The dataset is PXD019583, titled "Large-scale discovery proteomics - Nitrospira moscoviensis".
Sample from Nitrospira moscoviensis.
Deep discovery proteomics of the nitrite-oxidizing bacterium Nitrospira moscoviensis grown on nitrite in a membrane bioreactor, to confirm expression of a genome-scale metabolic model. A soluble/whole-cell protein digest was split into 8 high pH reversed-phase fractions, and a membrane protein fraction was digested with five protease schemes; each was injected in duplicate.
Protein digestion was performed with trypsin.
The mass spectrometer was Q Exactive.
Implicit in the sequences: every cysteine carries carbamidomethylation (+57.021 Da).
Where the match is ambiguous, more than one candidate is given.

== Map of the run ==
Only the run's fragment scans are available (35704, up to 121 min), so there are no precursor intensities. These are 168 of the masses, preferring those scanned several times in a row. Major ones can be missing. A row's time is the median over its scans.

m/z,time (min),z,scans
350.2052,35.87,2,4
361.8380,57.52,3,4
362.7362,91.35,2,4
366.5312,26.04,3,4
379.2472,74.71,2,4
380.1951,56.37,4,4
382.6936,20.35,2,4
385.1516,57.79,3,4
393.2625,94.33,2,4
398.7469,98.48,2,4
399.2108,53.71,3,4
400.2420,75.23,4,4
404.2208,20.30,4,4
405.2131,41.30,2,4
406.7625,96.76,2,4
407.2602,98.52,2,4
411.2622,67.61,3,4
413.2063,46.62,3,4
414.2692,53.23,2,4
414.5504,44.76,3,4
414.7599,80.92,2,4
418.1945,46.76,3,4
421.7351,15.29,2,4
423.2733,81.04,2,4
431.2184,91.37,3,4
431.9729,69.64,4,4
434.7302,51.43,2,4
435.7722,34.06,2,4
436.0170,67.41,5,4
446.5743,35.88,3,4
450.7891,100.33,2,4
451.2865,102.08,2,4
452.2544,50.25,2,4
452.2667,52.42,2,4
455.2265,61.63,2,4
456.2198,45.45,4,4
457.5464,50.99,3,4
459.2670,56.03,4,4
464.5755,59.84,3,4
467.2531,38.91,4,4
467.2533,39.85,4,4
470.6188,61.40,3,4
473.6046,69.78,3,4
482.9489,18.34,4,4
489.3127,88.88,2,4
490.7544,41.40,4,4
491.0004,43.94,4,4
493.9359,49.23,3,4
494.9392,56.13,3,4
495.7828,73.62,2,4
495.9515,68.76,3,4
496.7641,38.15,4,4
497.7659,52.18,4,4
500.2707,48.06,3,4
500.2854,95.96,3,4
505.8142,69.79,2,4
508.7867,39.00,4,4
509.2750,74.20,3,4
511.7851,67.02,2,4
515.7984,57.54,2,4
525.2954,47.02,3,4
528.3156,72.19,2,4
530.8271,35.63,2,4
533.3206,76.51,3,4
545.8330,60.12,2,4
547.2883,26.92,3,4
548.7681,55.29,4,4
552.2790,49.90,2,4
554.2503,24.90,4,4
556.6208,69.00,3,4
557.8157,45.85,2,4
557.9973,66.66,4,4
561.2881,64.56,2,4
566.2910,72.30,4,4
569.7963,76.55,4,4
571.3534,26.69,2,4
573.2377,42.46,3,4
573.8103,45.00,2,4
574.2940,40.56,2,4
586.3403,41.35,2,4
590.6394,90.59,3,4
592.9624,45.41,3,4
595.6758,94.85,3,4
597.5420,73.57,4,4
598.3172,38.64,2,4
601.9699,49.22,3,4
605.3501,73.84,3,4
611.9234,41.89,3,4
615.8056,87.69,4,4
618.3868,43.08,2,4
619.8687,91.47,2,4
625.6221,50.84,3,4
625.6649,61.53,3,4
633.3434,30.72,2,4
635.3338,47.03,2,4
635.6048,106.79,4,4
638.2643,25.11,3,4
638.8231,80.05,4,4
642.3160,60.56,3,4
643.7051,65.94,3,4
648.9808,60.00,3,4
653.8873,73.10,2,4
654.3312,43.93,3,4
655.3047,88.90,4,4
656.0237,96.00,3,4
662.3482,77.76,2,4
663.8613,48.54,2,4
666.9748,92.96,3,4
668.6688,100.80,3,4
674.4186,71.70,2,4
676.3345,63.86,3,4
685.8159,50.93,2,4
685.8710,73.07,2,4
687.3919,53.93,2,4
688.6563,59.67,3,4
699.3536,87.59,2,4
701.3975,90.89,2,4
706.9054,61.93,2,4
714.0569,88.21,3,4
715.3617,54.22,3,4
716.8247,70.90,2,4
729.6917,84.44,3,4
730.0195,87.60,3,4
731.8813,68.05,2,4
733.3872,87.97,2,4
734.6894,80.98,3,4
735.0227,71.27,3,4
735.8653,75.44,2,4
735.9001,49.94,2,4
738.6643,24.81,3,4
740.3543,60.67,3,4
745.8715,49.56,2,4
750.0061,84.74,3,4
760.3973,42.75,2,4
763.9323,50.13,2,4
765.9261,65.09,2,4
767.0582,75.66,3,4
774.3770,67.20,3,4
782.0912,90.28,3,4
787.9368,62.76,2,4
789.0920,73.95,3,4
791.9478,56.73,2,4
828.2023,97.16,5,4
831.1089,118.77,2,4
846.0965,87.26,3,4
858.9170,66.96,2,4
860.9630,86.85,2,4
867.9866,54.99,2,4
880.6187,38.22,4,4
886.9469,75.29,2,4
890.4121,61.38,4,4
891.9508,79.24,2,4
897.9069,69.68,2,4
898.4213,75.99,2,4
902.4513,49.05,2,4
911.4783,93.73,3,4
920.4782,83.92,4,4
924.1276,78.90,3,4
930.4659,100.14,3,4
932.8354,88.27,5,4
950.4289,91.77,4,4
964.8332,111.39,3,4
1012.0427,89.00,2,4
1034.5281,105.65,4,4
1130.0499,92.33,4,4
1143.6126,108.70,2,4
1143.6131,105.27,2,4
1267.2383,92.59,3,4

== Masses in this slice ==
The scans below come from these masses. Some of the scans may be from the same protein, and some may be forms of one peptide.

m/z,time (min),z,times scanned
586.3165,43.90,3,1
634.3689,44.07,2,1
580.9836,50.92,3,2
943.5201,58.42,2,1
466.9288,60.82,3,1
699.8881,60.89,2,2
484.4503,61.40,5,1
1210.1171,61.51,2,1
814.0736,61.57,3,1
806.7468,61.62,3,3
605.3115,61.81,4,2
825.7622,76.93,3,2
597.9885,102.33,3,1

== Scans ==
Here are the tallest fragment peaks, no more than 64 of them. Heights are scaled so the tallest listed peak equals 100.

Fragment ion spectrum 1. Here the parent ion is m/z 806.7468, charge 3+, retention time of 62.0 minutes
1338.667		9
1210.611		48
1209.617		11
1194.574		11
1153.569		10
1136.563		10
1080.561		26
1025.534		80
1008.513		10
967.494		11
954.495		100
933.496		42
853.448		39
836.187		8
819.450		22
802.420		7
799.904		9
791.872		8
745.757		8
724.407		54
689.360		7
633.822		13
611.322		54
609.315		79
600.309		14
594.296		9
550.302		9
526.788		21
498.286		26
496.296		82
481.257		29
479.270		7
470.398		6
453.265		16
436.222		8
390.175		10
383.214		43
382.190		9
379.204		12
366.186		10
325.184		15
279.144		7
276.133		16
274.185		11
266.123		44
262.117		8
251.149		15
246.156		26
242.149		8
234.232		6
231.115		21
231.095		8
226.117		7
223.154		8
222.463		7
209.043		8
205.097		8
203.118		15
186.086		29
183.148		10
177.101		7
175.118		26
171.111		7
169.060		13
Sequence: VMIHQPLGGFQGQATEIDIHAR
How sure: 99%
Source protein: ATP-dependent Clp protease proteolytic subunit (clpP, A0A0K2G6Z7)
Annotated peaks: int. LG 171.111; y1 175.118; int. GF-CO 177.101; int. QG 186.086; a2 203.118; int. GF 205.097; int. IH-CO 223.154; int. QP 226.117; int. TE 231.095; b2 231.115; y2 246.156; int. IH 251.149; int. GGF 262.117; int. HQ 266.123; int. FQ 276.133; int. PLGG 325.184; y3-NH3 366.186; int. IHQ 379.204; int. MIH 382.190; y3 383.214; int. GGFQ 390.175; a4 453.265; y4-NH3 479.270; b4 481.257; y4 496.296; y5-NH3 594.296; int. PLGGFQ 600.309; b5 609.315; y5 611.322; y6 724.407; y15-NH3(2+) 791.872; b7-NH3 802.420; b7 819.450; y7 853.448; b9 933.496; y8 954.495; y9-NH3 1008.513; y9 1025.534; b10 1080.561; y10-NH3 1136.563; precursor(2+) 1209.617; y11 1210.611; y12 1338.667

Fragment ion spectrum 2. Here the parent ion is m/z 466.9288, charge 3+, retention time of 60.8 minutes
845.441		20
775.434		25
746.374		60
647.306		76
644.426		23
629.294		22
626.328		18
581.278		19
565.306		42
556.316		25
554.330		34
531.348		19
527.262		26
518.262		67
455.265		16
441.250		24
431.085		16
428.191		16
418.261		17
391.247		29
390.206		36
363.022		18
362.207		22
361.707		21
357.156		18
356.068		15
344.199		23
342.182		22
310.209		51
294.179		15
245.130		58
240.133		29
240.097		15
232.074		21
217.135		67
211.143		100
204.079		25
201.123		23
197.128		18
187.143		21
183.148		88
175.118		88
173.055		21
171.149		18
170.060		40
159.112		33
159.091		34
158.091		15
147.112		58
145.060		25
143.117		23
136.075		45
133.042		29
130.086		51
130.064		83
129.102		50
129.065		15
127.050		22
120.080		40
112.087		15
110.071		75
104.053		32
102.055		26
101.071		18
Sequence: MLVPIVVEQTNR
How sure: 99%
Source protein: ATP-dependent Clp protease proteolytic subunit (clpP, A0A0K2G6Z7)
Annotated peaks: Q immonium 101.071; E immonium 102.055; M immonium 104.053; R-NH3 immonium 112.087; y1-NH3 158.091; y1 175.118; a2 217.135; b2 245.130; int. LVP 310.209; b3 344.199; y3 390.206; b4 441.250; y4 518.262; b5 554.330; y5-H2O 629.294; y5 647.306; y6 746.374; y7 845.441

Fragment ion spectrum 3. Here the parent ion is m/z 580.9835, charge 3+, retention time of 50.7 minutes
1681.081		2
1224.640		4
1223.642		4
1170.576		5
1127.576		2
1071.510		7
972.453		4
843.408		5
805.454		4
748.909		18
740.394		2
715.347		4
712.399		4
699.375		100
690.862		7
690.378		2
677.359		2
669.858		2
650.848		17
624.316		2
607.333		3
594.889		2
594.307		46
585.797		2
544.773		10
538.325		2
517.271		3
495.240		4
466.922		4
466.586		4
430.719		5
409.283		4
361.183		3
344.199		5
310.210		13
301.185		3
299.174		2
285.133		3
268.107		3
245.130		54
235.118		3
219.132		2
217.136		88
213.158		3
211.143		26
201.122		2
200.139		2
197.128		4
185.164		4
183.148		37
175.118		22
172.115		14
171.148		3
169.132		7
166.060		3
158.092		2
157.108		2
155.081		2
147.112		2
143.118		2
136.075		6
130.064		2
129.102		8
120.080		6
Against scan 2, the neutral mass is about 342.16 Da heavier. Recurring here: scan 2's b2, b3 and y1.
Sequence: MLVPIVVEQTNRGER
How sure: 99%
Source protein: ATP-dependent Clp protease proteolytic subunit (clpP, A0A0K2G6Z7)
Annotated peaks: y1-H2O 157.108; y1-NH3 158.092; int. VP-CO 169.132; y1 175.118; int. PI-CO 183.148; int. LV-CO 185.164; int. VP 197.128; int. PI 211.143; int. LV 213.158; a2 217.136; b2 245.130; int. LVP 310.210; b3 344.199; y3 361.183; y7(2+) 430.719; y12(3+) 466.586; y12(3+) isotope 466.922; y8(2+) 495.240; y9(2+) 544.773; y10-NH3(2+) 585.797; y10(2+) 594.307; y11(2+) 650.848; y12-NH3(2+) 690.862; y12(2+) 699.375; y6-NH3 715.347; y13-NH3(2+) 740.394; y13(2+) 748.909; y14(2+) 805.454; y7-NH3 843.408; y8-NH3 972.453; y9-NH3 1071.510; y10-NH3 1170.576

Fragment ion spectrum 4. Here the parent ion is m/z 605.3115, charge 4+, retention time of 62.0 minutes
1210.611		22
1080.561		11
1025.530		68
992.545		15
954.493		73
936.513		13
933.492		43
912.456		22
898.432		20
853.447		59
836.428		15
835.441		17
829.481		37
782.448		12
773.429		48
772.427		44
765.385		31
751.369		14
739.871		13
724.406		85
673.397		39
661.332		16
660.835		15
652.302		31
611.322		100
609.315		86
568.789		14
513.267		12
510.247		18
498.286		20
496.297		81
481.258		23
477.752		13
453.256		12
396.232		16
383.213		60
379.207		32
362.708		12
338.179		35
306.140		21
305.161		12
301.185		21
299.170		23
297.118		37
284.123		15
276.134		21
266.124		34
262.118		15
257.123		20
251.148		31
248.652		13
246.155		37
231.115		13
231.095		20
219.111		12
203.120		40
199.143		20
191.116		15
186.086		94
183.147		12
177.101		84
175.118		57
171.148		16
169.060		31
The same neutral mass as scan 1, in a different charge state and at about the same time. Recurring here: that scan's y3, y4, y5, y6, y7, y8, y9 and y11.
Sequence: VMIHQPLGGFQGQATEIDIHAR
How sure: 99%
Source protein: ATP-dependent Clp protease proteolytic subunit (clpP, A0A0K2G6Z7)
Annotated peaks: y1 175.118; int. QG 186.086; a2 203.120; int. TE 231.095; b2 231.115; y2 246.155; y4(2+) 248.652; int. IH 251.148; int. GQA 257.123; int. GGF 262.118; int. HQ 266.124; int. FQ 276.134; b5(2+) 305.161; y6(2+) 362.708; int. IHQ 379.207; y3 383.213; y8(2+) 477.752; b4 481.258; y4 496.297; int. MIHQ 510.247; y9(2+) 513.267; y10-NH3(2+) 568.789; b5 609.315; y5 611.322; y12-H2O(2+) 660.835; y12-H2O(2+) isotope 661.332; y6 724.406; y7-H2O 835.441; y7-NH3 836.428; y7 853.447; b9 933.492; y8 954.493; y9 1025.530; b10 1080.561; y11 1210.611

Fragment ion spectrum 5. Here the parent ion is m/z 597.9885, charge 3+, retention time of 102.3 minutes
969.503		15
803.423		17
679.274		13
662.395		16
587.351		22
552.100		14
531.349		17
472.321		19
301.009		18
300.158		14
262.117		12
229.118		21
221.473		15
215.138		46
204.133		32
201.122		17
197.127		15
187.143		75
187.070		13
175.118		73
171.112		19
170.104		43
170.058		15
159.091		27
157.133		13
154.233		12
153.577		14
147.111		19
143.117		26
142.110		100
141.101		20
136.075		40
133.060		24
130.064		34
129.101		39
Sequence: no peptide assigned

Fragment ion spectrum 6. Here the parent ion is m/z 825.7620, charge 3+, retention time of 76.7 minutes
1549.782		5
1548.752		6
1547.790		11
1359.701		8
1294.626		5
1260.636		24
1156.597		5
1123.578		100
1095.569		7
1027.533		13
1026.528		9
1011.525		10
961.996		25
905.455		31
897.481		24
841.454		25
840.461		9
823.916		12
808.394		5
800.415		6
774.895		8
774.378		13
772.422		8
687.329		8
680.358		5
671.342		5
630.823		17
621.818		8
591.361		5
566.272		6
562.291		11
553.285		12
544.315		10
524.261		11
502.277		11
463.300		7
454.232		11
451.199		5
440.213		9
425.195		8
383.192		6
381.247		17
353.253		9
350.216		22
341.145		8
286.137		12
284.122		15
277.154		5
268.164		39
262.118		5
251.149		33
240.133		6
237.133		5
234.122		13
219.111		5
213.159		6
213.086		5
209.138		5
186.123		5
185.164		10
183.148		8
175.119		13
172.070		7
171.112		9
Sequence: IGDPAVLYVGMVHPEGPAQQAGLR
How sure: 99%
Source protein: PDZ domain-containing protein (NITMOv2_0141, A0A0K2G6I2)
Annotated peaks: b2 171.112; y1 175.119; int. VL-CO 185.164; int. VH-CO 209.138; int. DP 213.086; int. VL 213.159; int. VH 237.133; int. PAV 268.164; int. LY 277.154; int. DPA 284.122; b3 286.137; int. GDPA 341.145; int. PAVL 381.247; b4 383.192; int. GMVH 425.195; int. YVGM 451.199; b5 454.232; y5 544.315; y11-H2O(2+) 553.285; y11(2+) 562.291; y12-H2O(2+) 621.818; y12(2+) 630.823; y13-H2O(2+) 671.342; y13(2+) 680.358; y15(2+) 774.378; y16(2+) 823.916; y8 840.461; y9 897.481; y17(2+) 905.455; y18(2+) 961.996; y19(2+) 1011.525; y10 1026.528; y21(2+) 1095.569; y11 1123.578; y12 1260.636; y13 1359.701; y15 1547.790

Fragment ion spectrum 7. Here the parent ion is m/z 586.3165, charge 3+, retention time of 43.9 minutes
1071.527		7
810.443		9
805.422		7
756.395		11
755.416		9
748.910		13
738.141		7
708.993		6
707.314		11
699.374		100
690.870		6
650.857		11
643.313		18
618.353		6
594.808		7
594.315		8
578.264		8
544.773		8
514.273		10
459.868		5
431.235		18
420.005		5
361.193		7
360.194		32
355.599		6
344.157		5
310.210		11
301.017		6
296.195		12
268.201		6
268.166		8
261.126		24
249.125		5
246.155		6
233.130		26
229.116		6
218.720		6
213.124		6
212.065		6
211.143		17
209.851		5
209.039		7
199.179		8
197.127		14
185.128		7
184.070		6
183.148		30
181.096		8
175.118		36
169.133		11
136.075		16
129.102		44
Against scan 3, this peptide measures about 16.00 Da heavier. The peaks in common include scan 3's y1, y9(2+), y12(2+) and y13(2+). Shifted by that mass: scan 3's b2 to 261.126, b3 to 360.194.
Sequence: M[Oxidation]LVPIVVEQTNRGER
How sure: 99%
Source protein: ATP-dependent Clp protease proteolytic subunit (clpP, A0A0K2G6Z7)
Annotated peaks: y1 175.118; y3(2+) 181.096; int. PI-CO 183.148; b2-CH4SO 197.127; int. PI 211.143; int. VE 229.116; a2 233.130; b2 261.126; b3-CH4SO 296.195; int. LVP 310.210; y3-NH3 344.157; b3 360.194; y9(2+) 544.773; y12(2+) 699.374; y13(2+) 748.910

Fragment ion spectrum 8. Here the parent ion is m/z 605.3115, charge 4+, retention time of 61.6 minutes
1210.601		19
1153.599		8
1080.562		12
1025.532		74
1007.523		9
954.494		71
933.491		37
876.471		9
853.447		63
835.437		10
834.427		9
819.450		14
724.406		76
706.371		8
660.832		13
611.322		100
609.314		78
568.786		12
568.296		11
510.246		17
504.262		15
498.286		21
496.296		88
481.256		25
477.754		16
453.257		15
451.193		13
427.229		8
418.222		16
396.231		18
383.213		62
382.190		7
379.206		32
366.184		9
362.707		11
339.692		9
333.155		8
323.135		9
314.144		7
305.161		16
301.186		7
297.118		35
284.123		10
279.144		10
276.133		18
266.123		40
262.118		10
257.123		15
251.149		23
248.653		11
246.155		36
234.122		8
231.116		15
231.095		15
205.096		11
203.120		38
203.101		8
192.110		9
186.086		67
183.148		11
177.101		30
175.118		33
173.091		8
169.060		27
The same precursor as scan 4 and at about the same time. Recurring here: scan 4's y5, y6, y6(2+), y7, y8, y8(2+), y9 and y11.
Sequence: VMIHQPLGGFQGQATEIDIHAR
How sure: 99%
Source protein: ATP-dependent Clp protease proteolytic subunit (clpP, A0A0K2G6Z7)
Annotated peaks: int. AT 173.091; y1 175.118; int. GF-CO 177.101; int. QG 186.086; y3(2+) 192.110; int. TE-CO 203.101; a2 203.120; int. GF 205.096; int. TE 231.095; b2 231.116; y2 246.155; y4(2+) 248.653; int. IH 251.149; int. GQA 257.123; int. GGF 262.118; int. HQ 266.123; int. FQ 276.133; b5(2+) 305.161; int. QGQ 314.144; int. GFQ 333.155; y6(2+) 362.707; y3-NH3 366.184; int. IHQ 379.206; int. MIH 382.190; y3 383.213; y7-H2O(2+) 418.222; y7(2+) 427.229; y8(2+) 477.754; b4 481.256; y4 496.296; y9-H2O(2+) 504.262; int. MIHQ 510.246; y10-H2O(2+) 568.296; y10-NH3(2+) 568.786; b5 609.314; y5 611.322; y12-H2O(2+) 660.832; b6 706.371; y6 724.406; b7 819.450; y7-H2O 835.437; y7 853.447; b8 876.471; b9 933.491; y8 954.494; y9-H2O 1007.523; y9 1025.532; b10 1080.562; y10 1153.599; y11 1210.601

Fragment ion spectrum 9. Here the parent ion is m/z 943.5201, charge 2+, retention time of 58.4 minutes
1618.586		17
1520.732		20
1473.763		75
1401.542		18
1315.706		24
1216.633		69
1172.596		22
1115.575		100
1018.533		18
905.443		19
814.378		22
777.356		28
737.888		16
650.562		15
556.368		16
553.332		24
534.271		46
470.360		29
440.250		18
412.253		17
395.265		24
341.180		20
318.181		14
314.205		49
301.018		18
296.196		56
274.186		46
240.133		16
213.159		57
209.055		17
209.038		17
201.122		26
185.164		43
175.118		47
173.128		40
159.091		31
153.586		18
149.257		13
Sequence: VITVGTVTPLKQDMEVR
How sure: 99%
Source protein: Putative Acriflavine resistance protein acrA (NITMOv2_0595, A0A0K2G7T2)
Annotated peaks: int. TV-CO 173.128; y1 175.118; a2 185.164; int. TV 201.122; b2 213.159; y2 274.186; b3-H2O 296.196; b3 314.205; b4-H2O 395.265; y4 534.271; b6-H2O 553.332; y6 777.356; y7 905.443; y8 1018.533; y9 1115.575; y10 1216.633; y11 1315.706; y13 1473.763

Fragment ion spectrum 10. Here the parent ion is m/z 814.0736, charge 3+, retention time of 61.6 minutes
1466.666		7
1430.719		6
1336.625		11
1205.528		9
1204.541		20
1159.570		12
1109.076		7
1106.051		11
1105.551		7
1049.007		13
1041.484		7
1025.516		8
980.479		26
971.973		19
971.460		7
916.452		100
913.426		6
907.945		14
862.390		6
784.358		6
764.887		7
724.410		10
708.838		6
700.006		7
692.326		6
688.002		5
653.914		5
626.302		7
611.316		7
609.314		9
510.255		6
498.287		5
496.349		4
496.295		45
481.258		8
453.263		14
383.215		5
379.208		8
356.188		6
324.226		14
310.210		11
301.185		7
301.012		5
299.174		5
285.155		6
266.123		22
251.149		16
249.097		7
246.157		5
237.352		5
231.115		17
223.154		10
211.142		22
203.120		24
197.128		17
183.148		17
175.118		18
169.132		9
Sequence: VMIHQPLGGFQGQATEIDIHAR plus a sodium ion in place of a proton (+21.982 Da), site not determined
How sure: 40%
Source protein: ATP-dependent Clp protease proteolytic subunit (clpP, A0A0K2G6Z7), if the peptide is right
Annotated peaks: y1 175.118; int. PL-CO 183.148; a2 203.120; int. PL 211.142; int. IH-CO 223.154; b2 231.115; y2 246.157; int. IH 251.149; int. HQ 266.123; int. IHQ 379.208; y3 383.215; a4 453.263; b4 481.258; y4 496.295; b5 609.314; y5 611.316; y6 724.410; y17-NH3(2+) 907.945; y17(2+) 916.452; y18-H2O(2+) 971.460; y18-NH3(2+) 971.973; y18(2+) 980.479; y19(2+) 1049.007; y20(2+) 1105.551; y20(2+) isotope 1106.051

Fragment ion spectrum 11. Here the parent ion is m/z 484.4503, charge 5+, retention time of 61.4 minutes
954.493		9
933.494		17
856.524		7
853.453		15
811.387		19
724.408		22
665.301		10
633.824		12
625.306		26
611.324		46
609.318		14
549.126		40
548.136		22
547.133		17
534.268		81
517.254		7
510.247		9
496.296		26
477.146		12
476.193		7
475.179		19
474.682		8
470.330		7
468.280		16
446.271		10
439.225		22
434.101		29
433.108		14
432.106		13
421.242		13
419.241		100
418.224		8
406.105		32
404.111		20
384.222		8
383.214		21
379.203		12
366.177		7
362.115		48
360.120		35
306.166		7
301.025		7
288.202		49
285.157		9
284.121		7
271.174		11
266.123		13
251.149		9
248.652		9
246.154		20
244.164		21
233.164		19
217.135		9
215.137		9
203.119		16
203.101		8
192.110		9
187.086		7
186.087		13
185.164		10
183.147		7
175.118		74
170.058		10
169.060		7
The same neutral mass as scan 4, in a different charge state. Shared peaks include scan 4's y2, y3, y4, y4(2+), y5, y6, y7 and y8.
Sequence: VMIHQPLGGFQGQATEIDIHAR
How sure: 90%
Source protein: ATP-dependent Clp protease proteolytic subunit (clpP, A0A0K2G6Z7)
Annotated peaks: y1 175.118; y3(2+) 192.110; a2 203.119; y2 246.154; y4(2+) 248.652; y7(3+) 285.157; y5(2+) 306.166; int. DIH 366.177; y3 383.214; y7-H2O(2+) 418.224; y4 496.296; int. MIHQ 510.247; b5 609.318; y5 611.324; y6 724.408; y7 853.453; b9 933.494; y8 954.493

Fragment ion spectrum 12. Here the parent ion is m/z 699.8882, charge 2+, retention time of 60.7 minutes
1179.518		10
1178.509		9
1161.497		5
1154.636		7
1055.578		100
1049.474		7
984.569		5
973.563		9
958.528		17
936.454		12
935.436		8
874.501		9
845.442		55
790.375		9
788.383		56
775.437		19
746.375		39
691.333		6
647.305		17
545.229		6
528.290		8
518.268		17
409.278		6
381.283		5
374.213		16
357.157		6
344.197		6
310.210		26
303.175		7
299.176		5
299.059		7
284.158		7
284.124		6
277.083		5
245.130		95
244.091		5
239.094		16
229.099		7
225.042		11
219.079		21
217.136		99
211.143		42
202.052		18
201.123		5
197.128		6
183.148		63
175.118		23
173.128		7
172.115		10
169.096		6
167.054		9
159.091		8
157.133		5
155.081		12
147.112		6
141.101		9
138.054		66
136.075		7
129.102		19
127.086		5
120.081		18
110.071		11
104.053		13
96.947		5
The same neutral mass as scan 2, in a different charge state and at about the same time. The peaks in common include scan 2's b2, b3, y1, y4, y5, y6 and y7.
Sequence: MLVPIVVEQTNR
How sure: 99%
Source protein: ATP-dependent Clp protease proteolytic subunit (clpP, A0A0K2G6Z7)
Annotated peaks: M immonium 104.053; y1 175.118; int. PI-CO 183.148; int. VP 197.128; int. PI 211.143; a2 217.136; b2 245.130; int. LVP 310.210; b3 344.197; int. VPIV 409.278; y4 518.268; y9(2+) 528.290; y5 647.305; y6 746.375; y7 845.442; y8 958.528; y9 1055.578; y10 1154.636
Another precursor seems to contribute: AM[Oxidation]ENFPMWAGAR (2+), giving b2 219.079; y3 303.175; y4 374.213; y6 691.333; y7 788.383

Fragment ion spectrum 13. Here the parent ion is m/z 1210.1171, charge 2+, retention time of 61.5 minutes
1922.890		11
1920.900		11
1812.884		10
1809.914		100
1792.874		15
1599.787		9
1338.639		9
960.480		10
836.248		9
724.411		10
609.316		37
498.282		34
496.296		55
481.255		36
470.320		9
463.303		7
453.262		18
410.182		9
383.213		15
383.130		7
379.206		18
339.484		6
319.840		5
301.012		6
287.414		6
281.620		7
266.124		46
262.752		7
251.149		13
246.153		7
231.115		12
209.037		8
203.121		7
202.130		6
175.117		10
Sequence: VMIHQPLGGFQGQATEIDIHAR via the M+1 peak
How sure: 90%
Source protein: ATP-dependent Clp protease proteolytic subunit (clpP, A0A0K2G6Z7)
Annotated peaks: y1 175.117; a2 203.121; b2 231.115; y2 246.153; int. IH 251.149; int. HQ 266.124; int. IHQ 379.206; y3 383.213; a4 453.262; b4 481.255; y4 496.296; b5 609.316; y6 724.411; y18-H2O(2+) 960.480; y15 1599.787; y17-NH3 1792.874; y17 1809.914

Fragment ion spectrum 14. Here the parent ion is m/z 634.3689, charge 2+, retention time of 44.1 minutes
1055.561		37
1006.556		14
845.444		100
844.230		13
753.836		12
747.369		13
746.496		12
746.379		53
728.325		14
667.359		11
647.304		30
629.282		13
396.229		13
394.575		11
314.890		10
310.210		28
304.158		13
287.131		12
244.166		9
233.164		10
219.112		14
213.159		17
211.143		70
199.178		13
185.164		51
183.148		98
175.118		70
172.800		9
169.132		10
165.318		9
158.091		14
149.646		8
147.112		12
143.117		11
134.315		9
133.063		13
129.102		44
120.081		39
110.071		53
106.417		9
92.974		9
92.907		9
Compared with scan 12, this peptide measures about 131.04 Da lighter. Shared peaks include scan 12's y1, y5, y6 and y7. Shifted by that mass: that scan's b3 to 213.159 (b2 here).
Sequence: LVPIVVEQTNR
How sure: 99%
Source protein: ATP-dependent Clp protease proteolytic subunit (clpP, A0A0K2G6Z7)
Annotated peaks: y1-NH3 158.091; y1 175.118; a2 185.164; b2 213.159; b3 310.210; y5 647.304; y6 746.379; y7 845.444

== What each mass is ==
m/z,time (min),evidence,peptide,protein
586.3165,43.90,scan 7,M[Oxidation]LVPIVVEQTNRGER,clpP
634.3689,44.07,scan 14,LVPIVVEQTNR,clpP
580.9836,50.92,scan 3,MLVPIVVEQTNRGER,clpP
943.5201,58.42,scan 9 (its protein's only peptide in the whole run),VITVGTVTPLKQDMEVR,Putative Acriflavine resistance protein acrA (A0A0K2G7T2) (rests on one peptide)
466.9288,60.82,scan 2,MLVPIVVEQTNR,clpP
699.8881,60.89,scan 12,MLVPIVVEQTNR,clpP
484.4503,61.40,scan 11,VMIHQPLGGFQGQATEIDIHAR,clpP
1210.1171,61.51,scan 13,VMIHQPLGGFQGQATEIDIHAR via the M+1 peak,clpP
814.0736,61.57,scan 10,VMIHQPLGGFQGQATEIDIHAR with a sodium ion in place of a proton (+21.982 Da) (unlocalised) (only a guess),"clpP, if the peptide is right"
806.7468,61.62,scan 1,VMIHQPLGGFQGQATEIDIHAR,clpP
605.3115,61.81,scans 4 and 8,VMIHQPLGGFQGQATEIDIHAR,clpP
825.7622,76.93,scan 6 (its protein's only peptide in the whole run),IGDPAVLYVGMVHPEGPAQQAGLR,PDZ domain-containing protein (A0A0K2G6I2) (rests on one peptide)
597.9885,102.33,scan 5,no label,-

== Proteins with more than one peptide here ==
- Scans 1, 2, 3, 4, 7, 8, 11, 12, 13 and 14: 4 peptides of ATP-dependent Clp protease proteolytic subunit (clpP, A0A0K2G6Z7). These scans cover residues 1-15 and 119-140 of its 210 residues. Scan 10 may belong here too.